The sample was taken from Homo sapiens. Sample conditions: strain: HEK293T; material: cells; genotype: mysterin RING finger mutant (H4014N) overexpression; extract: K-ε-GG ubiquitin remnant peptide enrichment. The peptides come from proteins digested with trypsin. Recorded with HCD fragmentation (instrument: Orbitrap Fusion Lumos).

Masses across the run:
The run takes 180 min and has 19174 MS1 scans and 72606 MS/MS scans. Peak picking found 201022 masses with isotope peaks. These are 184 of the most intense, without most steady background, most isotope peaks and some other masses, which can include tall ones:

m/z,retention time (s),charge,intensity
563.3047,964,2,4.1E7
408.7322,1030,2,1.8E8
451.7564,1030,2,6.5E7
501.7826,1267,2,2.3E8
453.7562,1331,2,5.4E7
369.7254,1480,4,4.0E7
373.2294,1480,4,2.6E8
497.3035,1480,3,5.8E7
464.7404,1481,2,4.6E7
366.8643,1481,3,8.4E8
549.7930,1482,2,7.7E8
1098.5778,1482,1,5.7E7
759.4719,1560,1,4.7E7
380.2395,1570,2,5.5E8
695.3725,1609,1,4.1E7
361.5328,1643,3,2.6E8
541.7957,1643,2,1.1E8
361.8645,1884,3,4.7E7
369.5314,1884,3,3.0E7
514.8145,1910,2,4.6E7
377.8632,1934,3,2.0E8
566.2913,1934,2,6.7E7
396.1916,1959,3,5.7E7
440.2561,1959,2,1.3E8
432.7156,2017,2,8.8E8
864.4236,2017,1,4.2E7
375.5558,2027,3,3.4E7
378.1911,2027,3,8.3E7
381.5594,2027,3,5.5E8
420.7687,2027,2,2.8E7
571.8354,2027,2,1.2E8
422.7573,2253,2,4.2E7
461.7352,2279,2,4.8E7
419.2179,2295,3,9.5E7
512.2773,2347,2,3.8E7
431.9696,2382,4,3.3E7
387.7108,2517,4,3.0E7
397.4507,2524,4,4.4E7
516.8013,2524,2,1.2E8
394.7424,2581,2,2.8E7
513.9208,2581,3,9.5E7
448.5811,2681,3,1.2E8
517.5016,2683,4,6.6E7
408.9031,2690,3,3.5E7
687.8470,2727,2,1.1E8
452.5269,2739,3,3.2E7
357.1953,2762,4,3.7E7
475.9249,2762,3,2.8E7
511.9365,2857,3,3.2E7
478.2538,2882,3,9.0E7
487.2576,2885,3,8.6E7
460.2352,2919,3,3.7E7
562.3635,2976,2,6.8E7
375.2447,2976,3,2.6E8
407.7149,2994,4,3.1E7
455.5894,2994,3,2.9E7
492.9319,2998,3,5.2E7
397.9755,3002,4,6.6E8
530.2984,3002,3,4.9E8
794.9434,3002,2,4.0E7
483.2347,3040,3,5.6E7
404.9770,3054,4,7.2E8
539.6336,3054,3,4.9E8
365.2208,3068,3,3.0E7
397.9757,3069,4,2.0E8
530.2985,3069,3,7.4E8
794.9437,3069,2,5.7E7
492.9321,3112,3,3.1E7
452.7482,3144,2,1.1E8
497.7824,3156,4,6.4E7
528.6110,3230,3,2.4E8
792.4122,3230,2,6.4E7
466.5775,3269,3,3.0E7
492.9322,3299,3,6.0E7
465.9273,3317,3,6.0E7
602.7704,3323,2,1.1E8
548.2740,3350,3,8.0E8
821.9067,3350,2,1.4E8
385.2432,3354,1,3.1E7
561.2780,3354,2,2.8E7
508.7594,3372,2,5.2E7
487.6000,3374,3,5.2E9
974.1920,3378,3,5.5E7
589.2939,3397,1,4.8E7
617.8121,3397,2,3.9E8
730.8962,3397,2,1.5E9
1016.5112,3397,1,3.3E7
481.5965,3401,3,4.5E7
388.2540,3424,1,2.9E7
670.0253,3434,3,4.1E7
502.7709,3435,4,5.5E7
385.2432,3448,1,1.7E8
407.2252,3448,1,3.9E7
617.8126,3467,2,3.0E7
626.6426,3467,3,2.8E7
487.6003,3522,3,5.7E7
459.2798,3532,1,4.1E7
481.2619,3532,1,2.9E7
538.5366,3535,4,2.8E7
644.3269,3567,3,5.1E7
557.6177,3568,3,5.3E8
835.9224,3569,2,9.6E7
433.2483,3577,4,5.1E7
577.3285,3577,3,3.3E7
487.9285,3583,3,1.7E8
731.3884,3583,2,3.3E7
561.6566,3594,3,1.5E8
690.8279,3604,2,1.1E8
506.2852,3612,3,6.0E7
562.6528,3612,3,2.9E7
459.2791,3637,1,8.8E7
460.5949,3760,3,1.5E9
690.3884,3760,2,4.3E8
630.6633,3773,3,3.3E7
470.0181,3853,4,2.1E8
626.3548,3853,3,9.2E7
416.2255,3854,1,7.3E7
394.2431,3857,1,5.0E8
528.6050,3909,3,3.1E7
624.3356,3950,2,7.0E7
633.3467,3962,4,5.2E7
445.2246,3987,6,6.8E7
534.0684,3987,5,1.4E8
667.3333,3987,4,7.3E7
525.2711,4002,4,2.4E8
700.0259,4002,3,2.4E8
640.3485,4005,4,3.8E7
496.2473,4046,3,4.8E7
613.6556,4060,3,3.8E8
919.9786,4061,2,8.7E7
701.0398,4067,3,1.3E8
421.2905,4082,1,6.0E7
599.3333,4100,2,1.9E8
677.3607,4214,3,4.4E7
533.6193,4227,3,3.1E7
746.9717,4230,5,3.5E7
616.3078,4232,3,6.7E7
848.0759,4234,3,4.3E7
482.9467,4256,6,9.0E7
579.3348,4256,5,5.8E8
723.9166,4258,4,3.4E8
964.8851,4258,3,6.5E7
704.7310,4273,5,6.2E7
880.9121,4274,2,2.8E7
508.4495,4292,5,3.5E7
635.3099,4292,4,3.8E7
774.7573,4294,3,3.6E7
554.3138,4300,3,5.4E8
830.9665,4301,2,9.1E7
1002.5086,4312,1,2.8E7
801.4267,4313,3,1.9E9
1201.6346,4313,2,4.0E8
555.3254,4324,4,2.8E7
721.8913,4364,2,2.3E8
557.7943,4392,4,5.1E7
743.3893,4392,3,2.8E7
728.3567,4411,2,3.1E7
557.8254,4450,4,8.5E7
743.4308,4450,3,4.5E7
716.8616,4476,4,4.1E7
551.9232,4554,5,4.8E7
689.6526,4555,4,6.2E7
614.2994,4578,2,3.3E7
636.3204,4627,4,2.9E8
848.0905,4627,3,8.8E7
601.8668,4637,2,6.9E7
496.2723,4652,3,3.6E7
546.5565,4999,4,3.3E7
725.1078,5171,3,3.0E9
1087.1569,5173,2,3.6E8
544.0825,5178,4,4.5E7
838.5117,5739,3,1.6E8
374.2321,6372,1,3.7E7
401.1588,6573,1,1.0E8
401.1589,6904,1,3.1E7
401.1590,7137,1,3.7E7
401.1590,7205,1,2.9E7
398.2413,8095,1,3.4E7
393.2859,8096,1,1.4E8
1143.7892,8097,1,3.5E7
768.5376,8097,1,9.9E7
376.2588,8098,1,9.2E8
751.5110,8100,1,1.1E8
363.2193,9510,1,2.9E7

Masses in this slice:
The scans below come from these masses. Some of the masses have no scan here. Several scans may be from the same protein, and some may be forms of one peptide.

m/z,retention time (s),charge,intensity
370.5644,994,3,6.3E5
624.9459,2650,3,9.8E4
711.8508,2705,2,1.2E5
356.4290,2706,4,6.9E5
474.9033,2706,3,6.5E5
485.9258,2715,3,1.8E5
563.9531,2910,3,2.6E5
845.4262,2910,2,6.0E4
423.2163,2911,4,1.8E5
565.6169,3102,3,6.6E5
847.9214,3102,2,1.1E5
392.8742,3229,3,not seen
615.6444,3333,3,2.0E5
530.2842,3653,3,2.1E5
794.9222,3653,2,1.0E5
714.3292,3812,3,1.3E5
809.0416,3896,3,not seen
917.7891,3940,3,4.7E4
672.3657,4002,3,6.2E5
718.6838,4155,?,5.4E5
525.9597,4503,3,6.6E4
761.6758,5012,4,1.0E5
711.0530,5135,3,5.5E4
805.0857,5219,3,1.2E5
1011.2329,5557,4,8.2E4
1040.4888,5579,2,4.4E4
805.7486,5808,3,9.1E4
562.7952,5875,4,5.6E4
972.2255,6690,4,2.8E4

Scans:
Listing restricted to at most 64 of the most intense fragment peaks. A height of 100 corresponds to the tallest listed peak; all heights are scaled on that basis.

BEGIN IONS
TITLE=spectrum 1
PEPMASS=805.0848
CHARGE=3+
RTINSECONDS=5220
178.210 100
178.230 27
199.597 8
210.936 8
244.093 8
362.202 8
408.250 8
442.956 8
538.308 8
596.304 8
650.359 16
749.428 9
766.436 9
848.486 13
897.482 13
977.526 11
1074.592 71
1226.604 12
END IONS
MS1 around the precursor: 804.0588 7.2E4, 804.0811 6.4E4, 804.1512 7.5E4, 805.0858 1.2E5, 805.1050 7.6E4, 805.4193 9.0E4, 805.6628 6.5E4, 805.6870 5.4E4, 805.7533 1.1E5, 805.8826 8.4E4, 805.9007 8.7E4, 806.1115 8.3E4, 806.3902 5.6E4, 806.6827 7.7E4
Fragment assignments: 650.359 = y5, 749.428 = y6, 848.486 = y7, 977.526 = y8, 1074.592 = y9
Sequence: VK(+114.04)SISMTTFTEPEVVFLQSR
Est. probability: 90%

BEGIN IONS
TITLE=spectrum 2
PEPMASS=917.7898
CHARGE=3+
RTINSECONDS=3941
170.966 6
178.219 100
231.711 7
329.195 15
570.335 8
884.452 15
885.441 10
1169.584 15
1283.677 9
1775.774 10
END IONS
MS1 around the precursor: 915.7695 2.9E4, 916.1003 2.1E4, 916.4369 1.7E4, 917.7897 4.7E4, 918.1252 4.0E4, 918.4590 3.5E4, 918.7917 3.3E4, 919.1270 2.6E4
Fragment assignments: 329.195 = y3, 570.335 = y5, 884.452 = y8, 1169.584 = y11
Sequence: ELSHATIDSK(+114.04)TGDLGDINAEQLPGR
Est. probability: 60%

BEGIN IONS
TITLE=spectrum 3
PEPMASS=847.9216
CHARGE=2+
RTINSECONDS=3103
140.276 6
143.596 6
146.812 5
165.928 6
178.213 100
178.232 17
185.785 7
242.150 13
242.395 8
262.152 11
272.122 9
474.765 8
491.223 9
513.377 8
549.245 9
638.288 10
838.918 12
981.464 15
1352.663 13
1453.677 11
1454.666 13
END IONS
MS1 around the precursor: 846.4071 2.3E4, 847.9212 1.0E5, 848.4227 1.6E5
Fragment assignments: 262.152 = y2, 491.223 = y4, 638.288 = y5, 981.464 = y8, 1352.663 = y10, 1453.677 = y11, 242.150 = b2, 838.918 = precursor-H2O(2+)
Sequence: LQTEK(+114.04)ETLFNDSR
Est. probability: 99%

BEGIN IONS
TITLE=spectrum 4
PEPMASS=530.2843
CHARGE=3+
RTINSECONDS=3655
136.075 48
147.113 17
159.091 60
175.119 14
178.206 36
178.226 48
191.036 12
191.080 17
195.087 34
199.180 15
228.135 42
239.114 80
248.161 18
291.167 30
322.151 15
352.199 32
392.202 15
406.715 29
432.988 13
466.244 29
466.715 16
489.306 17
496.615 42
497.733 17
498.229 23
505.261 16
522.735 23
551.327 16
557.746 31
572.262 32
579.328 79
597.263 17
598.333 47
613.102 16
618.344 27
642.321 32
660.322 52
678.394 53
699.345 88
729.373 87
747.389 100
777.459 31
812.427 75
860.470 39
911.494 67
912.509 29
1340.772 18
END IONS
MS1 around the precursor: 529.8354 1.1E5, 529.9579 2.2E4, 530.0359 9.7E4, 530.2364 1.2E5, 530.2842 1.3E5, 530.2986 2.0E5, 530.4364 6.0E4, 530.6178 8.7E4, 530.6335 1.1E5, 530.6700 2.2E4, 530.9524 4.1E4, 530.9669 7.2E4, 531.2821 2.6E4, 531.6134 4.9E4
Fragment assignments: 147.113 = y1, 248.161 = y2, 489.306 = y4, 618.344 = y5, 747.389 = y6, 860.470 = y7, 598.333 = b4, 729.373 = b5
Sequence: K(+114.04)LQNMLEEQLTK
Est. probability: 99%

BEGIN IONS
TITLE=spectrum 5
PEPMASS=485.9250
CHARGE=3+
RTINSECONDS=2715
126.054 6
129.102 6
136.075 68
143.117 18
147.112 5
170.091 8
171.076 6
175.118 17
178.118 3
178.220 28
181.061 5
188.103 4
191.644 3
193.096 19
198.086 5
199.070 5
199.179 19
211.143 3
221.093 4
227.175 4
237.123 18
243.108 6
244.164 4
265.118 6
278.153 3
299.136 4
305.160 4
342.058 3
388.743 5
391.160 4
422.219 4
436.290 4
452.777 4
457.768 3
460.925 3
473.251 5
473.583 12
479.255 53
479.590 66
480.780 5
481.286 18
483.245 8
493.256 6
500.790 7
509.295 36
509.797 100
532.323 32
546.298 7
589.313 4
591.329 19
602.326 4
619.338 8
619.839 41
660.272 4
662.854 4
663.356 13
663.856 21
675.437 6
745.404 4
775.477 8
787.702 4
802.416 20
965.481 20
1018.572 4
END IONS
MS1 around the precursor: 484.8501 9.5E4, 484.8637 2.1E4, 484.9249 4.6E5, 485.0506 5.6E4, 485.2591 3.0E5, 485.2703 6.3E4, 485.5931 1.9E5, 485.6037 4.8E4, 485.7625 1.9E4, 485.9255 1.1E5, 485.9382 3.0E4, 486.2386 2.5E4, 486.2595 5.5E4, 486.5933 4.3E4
Fragment assignments: 175.118 = y1, 546.298 = y3, 745.404 = y5, 802.416 = y6, 965.481 = y7, 483.245 = y7(2+), 227.175 = b2, 199.179 = a2, 136.075 = immonium Y
Sequence: ILTYYGAQK(+114.04)ER
Est. probability: 99%

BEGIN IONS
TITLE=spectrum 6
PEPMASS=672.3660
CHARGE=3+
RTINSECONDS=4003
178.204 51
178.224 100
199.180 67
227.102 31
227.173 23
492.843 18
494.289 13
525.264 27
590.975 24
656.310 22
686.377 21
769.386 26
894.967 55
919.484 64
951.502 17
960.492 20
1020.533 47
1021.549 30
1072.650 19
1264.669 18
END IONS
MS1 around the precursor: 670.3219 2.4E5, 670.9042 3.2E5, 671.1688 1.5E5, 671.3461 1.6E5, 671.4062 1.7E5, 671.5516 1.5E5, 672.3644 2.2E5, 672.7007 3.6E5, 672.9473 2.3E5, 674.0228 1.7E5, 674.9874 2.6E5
Fragment assignments: 919.484 = y8, 1020.533 = y9, 1264.669 = y11, 894.967 = y16(2+), 951.502 = y17(2+), 227.173 = b2, 686.377 = y5-H2O, 199.180 = a2, 227.102 = internal PE, 525.264 = internal PEQGL, 656.310 = internal PEQGLM
Sequence: ILPEQGLMLTGSADK(+114.04)TVK
Est. probability: 75%
Competing matches: ILPEQGLMLTGSADKTVK(+114.04) (prob. 15%)
The fragments leave the site open.

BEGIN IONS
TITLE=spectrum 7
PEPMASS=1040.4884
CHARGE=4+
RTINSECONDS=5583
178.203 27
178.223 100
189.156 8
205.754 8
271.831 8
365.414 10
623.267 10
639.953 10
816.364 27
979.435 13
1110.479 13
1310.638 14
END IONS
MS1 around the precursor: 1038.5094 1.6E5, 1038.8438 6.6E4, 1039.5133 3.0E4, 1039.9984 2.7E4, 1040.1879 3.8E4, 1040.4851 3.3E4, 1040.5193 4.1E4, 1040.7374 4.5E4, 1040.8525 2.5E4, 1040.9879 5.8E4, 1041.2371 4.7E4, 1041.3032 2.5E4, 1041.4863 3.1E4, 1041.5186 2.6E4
Fragment assignments: 816.364 = y6, 979.435 = y7, 1110.479 = y8, 1310.638 = y33(3+)
Sequence: MPPPQAFTC(+57.02)NTADAPSKDIFVK(+114.04)LTTMAMYPEDHYR isolated at M+1
Est. probability: 30%
Competing matches: MPPPQAFTC(+57.02)NTADAPSK(+114.04)DIFVKLTTMAMYPEDHYR isolated at M+1 (prob. 30%)
The fragments leave the site open.

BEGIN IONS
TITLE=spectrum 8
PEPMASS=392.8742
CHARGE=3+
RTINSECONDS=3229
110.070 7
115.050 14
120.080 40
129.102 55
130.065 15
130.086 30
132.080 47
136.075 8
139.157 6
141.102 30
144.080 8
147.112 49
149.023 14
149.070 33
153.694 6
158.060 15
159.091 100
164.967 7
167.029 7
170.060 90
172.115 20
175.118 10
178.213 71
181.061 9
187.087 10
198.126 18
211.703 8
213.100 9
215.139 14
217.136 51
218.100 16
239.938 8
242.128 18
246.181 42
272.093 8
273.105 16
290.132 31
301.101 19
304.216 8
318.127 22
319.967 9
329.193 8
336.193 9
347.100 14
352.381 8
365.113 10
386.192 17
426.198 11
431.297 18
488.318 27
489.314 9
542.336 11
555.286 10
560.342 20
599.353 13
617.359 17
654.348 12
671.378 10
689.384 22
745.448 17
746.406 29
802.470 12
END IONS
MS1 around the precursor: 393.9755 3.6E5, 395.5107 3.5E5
Fragment assignments: 147.112 = y1, 246.181 = y2, 488.318 = y3, 617.359 = y4, 746.406 = y5, 318.127 = b2, 129.102 = y1-H2O, 130.086 = y1-NH3, 599.353 = y4-H2O, 290.132 = a2, 159.091 = immonium W
Sequence: WMLEEK(+114.04)VK
Est. probability: 99%

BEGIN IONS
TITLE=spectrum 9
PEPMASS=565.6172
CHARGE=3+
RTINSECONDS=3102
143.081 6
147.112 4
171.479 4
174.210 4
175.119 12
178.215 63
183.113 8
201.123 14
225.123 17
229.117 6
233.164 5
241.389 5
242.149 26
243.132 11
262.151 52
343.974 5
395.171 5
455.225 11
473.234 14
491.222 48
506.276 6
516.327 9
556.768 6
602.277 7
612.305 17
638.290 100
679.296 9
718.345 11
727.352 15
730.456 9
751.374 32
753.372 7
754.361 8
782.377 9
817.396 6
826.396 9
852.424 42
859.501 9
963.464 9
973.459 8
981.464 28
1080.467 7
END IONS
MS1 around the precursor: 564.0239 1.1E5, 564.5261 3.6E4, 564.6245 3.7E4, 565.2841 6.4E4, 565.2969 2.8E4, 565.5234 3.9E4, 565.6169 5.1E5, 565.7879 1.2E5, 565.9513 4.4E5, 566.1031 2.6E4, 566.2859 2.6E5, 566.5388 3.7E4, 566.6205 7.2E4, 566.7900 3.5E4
Same neutral mass as scan 3, in a different charge state and at about the same time. Recurring here: scan 3's b2, y2, y4, y5 and y8.
Fragment assignments: 175.119 = y1, 262.151 = y2, 491.222 = y4, 638.290 = y5, 751.374 = y6, 852.424 = y7, 981.464 = y8, 612.305 = y9(2+), 727.352 = y11(2+), 242.149 = b2, 718.345 = y11-H2O(2+), 782.377 = y12-H2O(2+), 225.123 = b2-NH3, 826.396 = b6-NH3, 455.225 = internal TEK(+114.04)-H2O, 473.234 = internal TEK(+114.04), 602.277 = internal TEK(+114.04)E
Sequence: LQTEK(+114.04)ETLFNDSR
Est. probability: 99%

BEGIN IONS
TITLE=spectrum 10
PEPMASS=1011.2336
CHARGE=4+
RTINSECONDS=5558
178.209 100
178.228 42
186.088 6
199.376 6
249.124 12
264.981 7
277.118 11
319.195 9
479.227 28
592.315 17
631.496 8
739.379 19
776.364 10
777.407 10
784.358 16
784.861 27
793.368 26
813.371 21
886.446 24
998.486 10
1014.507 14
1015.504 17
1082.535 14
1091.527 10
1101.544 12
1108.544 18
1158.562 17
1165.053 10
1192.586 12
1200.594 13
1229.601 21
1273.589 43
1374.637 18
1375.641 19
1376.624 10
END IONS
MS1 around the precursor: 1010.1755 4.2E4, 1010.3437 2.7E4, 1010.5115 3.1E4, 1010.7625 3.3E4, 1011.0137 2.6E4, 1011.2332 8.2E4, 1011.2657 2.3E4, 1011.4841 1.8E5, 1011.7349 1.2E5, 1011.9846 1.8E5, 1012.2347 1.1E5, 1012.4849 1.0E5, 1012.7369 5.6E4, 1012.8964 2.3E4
Fragment assignments: 319.195 = y3, 479.227 = y4, 592.315 = y5, 739.379 = y6, 886.446 = y7, 1014.507 = y8, 1101.544 = y9, 1158.562 = y10, 1108.544 = b19(2+), 1229.601 = b22(2+), 784.358 = y14-NH3(2+), 1192.586 = b21-NH3(2+), 784.861 = y14-NH3(2+)+i, 1015.504 = y8+i
Sequence: FDDENLIRK(+114.04)HTGSGILSM(+15.99)ANAGPNTNGSQFFIC(+57.02)TAK
Est. probability: 90%

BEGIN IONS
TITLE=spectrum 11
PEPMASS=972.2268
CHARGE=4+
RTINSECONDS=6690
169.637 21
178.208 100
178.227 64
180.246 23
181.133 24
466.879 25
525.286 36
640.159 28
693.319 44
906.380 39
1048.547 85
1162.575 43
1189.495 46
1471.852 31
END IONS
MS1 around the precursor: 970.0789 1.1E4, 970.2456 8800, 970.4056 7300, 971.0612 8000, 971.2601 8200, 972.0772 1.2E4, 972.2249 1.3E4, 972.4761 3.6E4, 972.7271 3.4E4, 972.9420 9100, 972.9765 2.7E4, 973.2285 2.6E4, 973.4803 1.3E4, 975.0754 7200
Fragment assignments: 1048.547 = y9, 1162.575 = y10, 906.380 = b8, 1189.495 = b10
Sequence: LPYNTSDDPWLTAYNFLQK(+114.04)NDLNPMFLDQVAK
Est. probability: 60%

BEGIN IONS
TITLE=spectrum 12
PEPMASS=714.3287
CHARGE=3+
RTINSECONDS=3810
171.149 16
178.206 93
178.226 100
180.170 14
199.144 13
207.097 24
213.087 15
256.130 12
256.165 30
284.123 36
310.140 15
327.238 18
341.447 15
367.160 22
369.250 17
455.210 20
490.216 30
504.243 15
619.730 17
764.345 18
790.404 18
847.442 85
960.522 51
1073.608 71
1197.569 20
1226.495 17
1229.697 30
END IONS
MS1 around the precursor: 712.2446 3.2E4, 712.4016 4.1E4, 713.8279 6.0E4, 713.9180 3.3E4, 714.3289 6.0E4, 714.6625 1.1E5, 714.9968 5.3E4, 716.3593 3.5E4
Fragment assignments: 207.097 = y2, 490.216 = y5, 1197.569 = b10
Sequence: LSK(+114.04)EC(+57.02)VGPPDPDLEPGETS
Est. probability: 60%

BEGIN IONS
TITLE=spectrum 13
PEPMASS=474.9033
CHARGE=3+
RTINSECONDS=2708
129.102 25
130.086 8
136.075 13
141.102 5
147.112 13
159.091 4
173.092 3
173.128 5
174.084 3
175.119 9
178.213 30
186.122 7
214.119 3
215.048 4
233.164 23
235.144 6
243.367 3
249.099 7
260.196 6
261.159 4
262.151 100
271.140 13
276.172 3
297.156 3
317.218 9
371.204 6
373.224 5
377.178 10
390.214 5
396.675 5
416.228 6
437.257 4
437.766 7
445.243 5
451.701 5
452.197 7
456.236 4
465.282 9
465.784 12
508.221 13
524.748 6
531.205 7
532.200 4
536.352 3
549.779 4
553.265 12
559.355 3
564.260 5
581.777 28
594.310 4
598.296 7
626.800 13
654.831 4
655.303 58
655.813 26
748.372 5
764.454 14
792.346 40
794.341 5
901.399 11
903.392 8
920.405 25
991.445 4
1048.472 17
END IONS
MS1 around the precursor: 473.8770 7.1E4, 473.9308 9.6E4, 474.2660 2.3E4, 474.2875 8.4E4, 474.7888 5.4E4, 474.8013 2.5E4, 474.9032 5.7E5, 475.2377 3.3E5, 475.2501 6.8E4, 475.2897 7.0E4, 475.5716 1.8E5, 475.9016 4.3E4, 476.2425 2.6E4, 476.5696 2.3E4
Fragment assignments: 175.119 = y1, 262.151 = y2, 377.178 = y3, 508.221 = y4, 792.346 = y6, 396.675 = y6(2+), 920.405 = y7, 581.777 = y8(2+), 655.303 = y9(2+), 261.159 = b2, 451.701 = y7-H2O(2+), 452.197 = y7-NH3(2+), 233.164 = a2, 371.204 = internal K(+114.04)Q, 390.214 = internal FK(+114.04), 531.205 = internal HFMD
Sequence: IFK(+114.04)QHFMDSR
Est. probability: 99%

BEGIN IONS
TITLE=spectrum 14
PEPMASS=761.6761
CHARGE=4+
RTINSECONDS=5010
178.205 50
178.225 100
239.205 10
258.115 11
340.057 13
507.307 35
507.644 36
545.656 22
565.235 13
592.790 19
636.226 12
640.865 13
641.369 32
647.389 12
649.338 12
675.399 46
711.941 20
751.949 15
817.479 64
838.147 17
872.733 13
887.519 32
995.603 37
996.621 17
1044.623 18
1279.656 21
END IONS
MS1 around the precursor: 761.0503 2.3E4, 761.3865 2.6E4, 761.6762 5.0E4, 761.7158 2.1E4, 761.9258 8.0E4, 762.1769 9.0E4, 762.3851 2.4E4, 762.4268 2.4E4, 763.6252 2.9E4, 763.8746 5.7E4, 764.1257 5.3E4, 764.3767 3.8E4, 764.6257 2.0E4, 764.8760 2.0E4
Fragment assignments: 995.603 = y9, 711.941 = y12(2+), 507.307 = y13(3+), 817.479 = y14(2+), 592.790 = b11(2+), 649.338 = b12(2+), 751.949 = y13-NH3(2+), 1279.656 = b12-H2O, 507.644 = y13(3+)+i
Sequence: EGAQFSSHLINLLNPKGK(+114.04)PANQLLALR
Est. probability: 35%
Competing matches: EGAQFSSHLINLLNPK(+114.04)GKPANQLLALR (prob. 25%)
The fragments leave the site open.

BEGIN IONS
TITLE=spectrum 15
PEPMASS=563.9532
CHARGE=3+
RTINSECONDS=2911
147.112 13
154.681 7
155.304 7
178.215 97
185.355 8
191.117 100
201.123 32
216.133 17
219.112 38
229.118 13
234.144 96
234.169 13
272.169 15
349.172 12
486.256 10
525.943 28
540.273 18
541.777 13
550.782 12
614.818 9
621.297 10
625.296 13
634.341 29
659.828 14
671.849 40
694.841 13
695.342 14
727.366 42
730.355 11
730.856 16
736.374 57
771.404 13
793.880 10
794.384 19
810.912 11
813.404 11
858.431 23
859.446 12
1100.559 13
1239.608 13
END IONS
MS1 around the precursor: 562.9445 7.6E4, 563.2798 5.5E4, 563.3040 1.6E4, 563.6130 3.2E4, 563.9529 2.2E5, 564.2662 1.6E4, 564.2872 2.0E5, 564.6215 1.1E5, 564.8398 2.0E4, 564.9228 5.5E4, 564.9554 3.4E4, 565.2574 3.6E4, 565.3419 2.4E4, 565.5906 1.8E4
Fragment assignments: 147.112 = y1, 234.144 = y2, 349.172 = y3, 634.341 = y6, 771.404 = y7, 858.431 = y8, 486.256 = y9(2+), 1100.559 = y10, 550.782 = y10(2+), 671.849 = y11(2+), 736.374 = y12(2+), 540.273 = y13(3+), 219.112 = b2, 216.133 = y2-H2O, 541.777 = y10-H2O(2+), 727.366 = y12-H2O(2+), 191.117 = a2, 201.123 = internal LS, 229.118 = internal ID
Sequence: AFEK(+114.04)ELSHATIDSK
Est. probability: 99%

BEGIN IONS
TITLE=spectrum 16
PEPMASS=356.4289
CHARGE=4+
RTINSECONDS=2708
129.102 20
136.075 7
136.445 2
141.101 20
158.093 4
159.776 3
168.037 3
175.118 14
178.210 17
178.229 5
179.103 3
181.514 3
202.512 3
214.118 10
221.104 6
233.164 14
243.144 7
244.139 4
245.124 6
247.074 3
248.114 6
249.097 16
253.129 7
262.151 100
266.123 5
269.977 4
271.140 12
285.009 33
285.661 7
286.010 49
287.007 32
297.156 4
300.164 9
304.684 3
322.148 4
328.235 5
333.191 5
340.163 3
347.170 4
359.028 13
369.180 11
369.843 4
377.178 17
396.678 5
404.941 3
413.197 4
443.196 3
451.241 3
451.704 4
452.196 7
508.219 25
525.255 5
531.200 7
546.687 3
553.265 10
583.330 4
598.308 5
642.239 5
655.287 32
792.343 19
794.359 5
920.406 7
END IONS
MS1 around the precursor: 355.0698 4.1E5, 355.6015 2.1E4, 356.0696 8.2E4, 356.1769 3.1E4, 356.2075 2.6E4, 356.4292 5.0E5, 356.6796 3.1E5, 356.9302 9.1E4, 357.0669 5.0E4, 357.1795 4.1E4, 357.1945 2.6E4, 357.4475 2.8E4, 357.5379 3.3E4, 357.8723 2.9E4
The same neutral mass as scan 13, in a different charge state and at about the same time. Shared peaks include scan 13's y1, y2, y3, y4, y6, y6(2+) and y7.
Fragment assignments: 175.118 = y1, 262.151 = y2, 377.178 = y3, 508.219 = y4, 655.287 = y5, 792.343 = y6, 396.678 = y6(2+), 920.406 = y7, 158.093 = y1-NH3, 244.139 = y2-H2O, 245.124 = y2-NH3, 451.704 = y7-H2O(2+), 452.196 = y7-NH3(2+), 243.144 = b3-H2O(2+), 233.164 = a2, 247.074 = internal MD, 266.123 = internal QH, 531.200 = internal HFMD
Sequence: IFK(+114.04)QHFMDSR
Est. probability: 99%

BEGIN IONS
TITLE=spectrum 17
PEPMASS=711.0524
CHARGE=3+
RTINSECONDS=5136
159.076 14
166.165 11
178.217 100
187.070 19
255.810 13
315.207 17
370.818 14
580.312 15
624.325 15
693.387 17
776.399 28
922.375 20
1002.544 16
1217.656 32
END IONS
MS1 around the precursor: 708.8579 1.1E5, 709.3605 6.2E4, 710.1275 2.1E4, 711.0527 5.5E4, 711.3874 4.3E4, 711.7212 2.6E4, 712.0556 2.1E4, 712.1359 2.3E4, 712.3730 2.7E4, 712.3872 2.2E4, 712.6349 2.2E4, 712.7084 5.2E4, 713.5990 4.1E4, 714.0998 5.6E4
Fragment assignments: 776.399 = y6, 1217.656 = y10, 187.070 = b2, 159.076 = a2
Sequence: DAVTSVK(+114.04)VSQLLC(+57.02)LENIK
Est. probability: 60%

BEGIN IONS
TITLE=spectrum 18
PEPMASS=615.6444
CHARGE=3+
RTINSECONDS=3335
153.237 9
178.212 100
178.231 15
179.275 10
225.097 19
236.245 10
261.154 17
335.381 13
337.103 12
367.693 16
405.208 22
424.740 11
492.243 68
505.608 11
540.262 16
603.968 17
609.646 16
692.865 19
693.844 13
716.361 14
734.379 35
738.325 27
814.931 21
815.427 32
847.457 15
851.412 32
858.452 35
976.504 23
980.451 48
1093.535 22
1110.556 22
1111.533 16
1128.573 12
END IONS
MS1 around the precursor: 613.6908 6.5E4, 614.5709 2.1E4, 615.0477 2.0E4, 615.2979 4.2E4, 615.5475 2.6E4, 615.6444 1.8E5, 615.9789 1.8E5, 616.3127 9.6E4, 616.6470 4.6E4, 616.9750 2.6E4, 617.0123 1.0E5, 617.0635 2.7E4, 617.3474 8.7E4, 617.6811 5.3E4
Fragment assignments: 261.154 = y2, 405.208 = y4, 492.243 = y5, 734.379 = y6, 367.693 = y6(2+), 847.457 = y7, 976.504 = y8, 692.865 = y12(2+), 814.931 = y14(2+), 858.452 = y15(2+), 1111.533 = b10, 716.361 = y6-H2O, 738.325 = b7-H2O, 851.412 = b8-H2O, 980.451 = b9-H2O, 1093.535 = b10-H2O, 609.646 = precursor-H2O(3+), 225.097 = internal SH, 815.427 = y14(2+)+i
Sequence: ESLMSHAIELK(+114.04)SGSNK
Est. probability: 99%

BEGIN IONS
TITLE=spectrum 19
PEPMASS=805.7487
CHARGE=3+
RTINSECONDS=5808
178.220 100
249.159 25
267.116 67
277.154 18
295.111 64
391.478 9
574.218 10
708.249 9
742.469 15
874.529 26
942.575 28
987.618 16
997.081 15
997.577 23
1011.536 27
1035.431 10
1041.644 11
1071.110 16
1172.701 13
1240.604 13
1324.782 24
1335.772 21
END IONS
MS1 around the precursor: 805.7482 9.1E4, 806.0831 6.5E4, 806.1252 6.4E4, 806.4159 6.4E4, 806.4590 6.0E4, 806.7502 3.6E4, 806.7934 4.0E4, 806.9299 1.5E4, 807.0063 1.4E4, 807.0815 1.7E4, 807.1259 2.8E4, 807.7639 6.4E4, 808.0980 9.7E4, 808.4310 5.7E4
Fragment assignments: 874.529 = y7, 987.618 = y8, 1172.701 = y10, 1335.772 = y11, 1011.536 = y17(2+), 295.111 = b2, 1041.644 = y9-NH3, 267.116 = a2, 249.159 = internal IY-CO, 277.154 = internal IY, 574.218 = internal PMTED
Sequence: MYVPMTEDIYNAISAKTLK(+114.04)L
Est. probability: 55%
Competing matches: MYVPMTEDIYNAISAK(+114.04)TLKL (prob. 35%)
The fragments leave the site open.

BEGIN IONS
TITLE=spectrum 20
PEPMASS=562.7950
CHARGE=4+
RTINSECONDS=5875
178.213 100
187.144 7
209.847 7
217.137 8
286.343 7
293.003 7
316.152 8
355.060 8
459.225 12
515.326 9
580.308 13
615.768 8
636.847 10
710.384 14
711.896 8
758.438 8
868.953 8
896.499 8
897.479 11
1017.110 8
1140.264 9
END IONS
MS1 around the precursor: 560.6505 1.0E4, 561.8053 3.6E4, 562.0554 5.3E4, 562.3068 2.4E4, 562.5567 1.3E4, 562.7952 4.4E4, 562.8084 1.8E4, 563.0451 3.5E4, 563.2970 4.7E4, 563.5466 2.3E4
Fragment assignments: 758.438 = y6, 580.308 = y9(2+), 636.847 = y10(2+), 710.384 = y11(2+), 459.225 = b4, 217.137 = a2
Sequence: MLDVLEQFLTYHGHLYLR
Est. probability: 90%

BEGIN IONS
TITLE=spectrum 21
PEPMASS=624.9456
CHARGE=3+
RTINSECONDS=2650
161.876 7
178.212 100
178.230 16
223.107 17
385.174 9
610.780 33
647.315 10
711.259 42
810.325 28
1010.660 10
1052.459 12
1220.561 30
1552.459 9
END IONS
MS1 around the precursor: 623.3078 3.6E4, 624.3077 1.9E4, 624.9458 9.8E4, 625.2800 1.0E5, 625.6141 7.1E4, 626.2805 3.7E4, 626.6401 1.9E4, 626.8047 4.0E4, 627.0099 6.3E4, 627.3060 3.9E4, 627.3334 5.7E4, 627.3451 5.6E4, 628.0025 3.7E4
Fragment assignments: 711.259 = y5, 810.325 = y6, 1052.459 = y7, 1220.561 = y9, 610.780 = y9(2+), 223.107 = a2, 385.174 = internal SEPA
Sequence: YSSVSEPAK(+114.04)VSEC(+57.02)C(+57.02)R
Est. probability: 90%

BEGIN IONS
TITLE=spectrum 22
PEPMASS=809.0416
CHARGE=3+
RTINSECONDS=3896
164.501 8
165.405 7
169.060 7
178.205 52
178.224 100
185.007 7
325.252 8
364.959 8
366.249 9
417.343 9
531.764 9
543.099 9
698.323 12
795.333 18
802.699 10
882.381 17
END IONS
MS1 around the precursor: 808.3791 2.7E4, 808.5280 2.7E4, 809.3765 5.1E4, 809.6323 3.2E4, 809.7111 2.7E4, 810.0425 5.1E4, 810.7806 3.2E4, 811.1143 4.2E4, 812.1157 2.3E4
Fragment assignments: 795.333 = y6, 882.381 = y7
Sequence: SDLHEVK(+114.04)QEYSISPTDFC(+57.02)R
Est. probability: 60%

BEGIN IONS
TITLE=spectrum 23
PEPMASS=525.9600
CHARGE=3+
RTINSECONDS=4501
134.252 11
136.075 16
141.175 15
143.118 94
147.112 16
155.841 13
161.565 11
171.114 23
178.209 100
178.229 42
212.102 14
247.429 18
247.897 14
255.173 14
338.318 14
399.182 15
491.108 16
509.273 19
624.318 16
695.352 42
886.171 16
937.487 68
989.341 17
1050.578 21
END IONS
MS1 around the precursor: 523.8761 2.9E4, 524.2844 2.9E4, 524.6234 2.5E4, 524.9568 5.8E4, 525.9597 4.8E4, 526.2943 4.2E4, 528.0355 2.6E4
Fragment assignments: 147.112 = y1, 509.273 = y4, 695.352 = y5, 937.487 = y6, 1050.578 = y7, 171.114 = b2, 143.118 = a2
Sequence: GILGNAIK(+114.04)WNFTK
Est. probability: 99%

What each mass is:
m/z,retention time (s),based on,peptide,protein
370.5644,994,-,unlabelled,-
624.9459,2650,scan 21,YSSVSEPAK(+114.04)VSEC(+57.02)C(+57.02)R,PLAA
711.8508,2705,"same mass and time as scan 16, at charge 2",IFK(+114.04)QHFMDSR,RHOT1
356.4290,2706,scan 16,IFK(+114.04)QHFMDSR,RHOT1
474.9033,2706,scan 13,IFK(+114.04)QHFMDSR,RHOT1
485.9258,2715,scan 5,ILTYYGAQK(+114.04)ER,SRCAP
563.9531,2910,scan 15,AFEK(+114.04)ELSHATIDSK,PLAA
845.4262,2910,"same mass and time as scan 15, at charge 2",AFEK(+114.04)ELSHATIDSK,PLAA
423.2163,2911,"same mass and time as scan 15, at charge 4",AFEK(+114.04)ELSHATIDSK,PLAA
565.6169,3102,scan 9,LQTEK(+114.04)ETLFNDSR,GRIPAP1
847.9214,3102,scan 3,LQTEK(+114.04)ETLFNDSR,GRIPAP1
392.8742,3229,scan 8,WMLEEK(+114.04)VK,GRIPAP1
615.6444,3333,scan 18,ESLMSHAIELK(+114.04)SGSNK,PLAA
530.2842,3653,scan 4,K(+114.04)LQNMLEEQLTK,GRIPAP1
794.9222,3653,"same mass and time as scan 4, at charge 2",K(+114.04)LQNMLEEQLTK,GRIPAP1
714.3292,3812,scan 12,LSK(+114.04)EC(+57.02)VGPPDPDLEPGETS (uncertain),"GRIPAP1, if the peptide is right"
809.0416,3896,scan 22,SDLHEVK(+114.04)QEYSISPTDFC(+57.02)R (uncertain),"RHOT1, if the peptide is right"
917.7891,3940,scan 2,ELSHATIDSK(+114.04)TGDLGDINAEQLPGR (uncertain),"PLAA, if the peptide is right"
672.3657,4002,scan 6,ILPEQGLMLTGSADK(+114.04)TVK (site uncertain),PLAA
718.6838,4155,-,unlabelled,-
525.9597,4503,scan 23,GILGNAIK(+114.04)WNFTK,GPX4
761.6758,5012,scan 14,EGAQFSSHLINLLNPKGK(+114.04)PANQLLALR (only a guess),"PLAA, if the peptide is right"
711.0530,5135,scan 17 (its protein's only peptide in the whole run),DAVTSVK(+114.04)VSQLLC(+57.02)LENIK (uncertain),"ARL6, if the peptide is right (rests on one peptide)"
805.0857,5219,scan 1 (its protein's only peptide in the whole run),VK(+114.04)SISMTTFTEPEVVFLQSR,AGFG2 (rests on one peptide)
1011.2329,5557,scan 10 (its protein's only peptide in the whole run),FDDENLIRK(+114.04)HTGSGILSM(+15.99)ANAGPNTNGSQFFIC(+57.02)TAK,PPIAL4C (or a close relative) (rests on one peptide)
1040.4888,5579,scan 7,MPPPQAFTC(+57.02)NTADAPSKDIFVK(+114.04)LTTMAMYPEDHYR isolated at M+1 (only a guess),"a variant or close relative of RHOT1, if the peptide is right"
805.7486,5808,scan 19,MYVPMTEDIYNAISAKTLK(+114.04)L (site uncertain),SLC27A2
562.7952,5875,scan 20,MLDVLEQFLTYHGHLYLR,SRCAP
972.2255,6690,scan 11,LPYNTSDDPWLTAYNFLQK(+114.04)NDLNPMFLDQVAK (uncertain),"PLAA, if the peptide is right"

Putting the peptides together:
- Scans 3, 4, 8 and 9: 3 peptides of GRIP1-associated protein 1 (GRIPAP1, Q4V328). These scans cover residues 245-257, 723-730 and 794-805 of its 841 residues. Scan 12 may belong here too.
- Scans 5 and 20: 2 peptides of Helicase SRCAP (SRCAP, Q6ZRS2). These scans cover residues 695-705 and 2071-2088 of its 3230 residues.
- Scans 6, 15, 18 and 21: 4 peptides of Phospholipase A-2-activating protein (PLAA, Q9Y263). These scans cover residues 159-176, 312-325, 681-696 and 775-789 of its 795 residues. Scans 2, 11 and 14 may belong here too.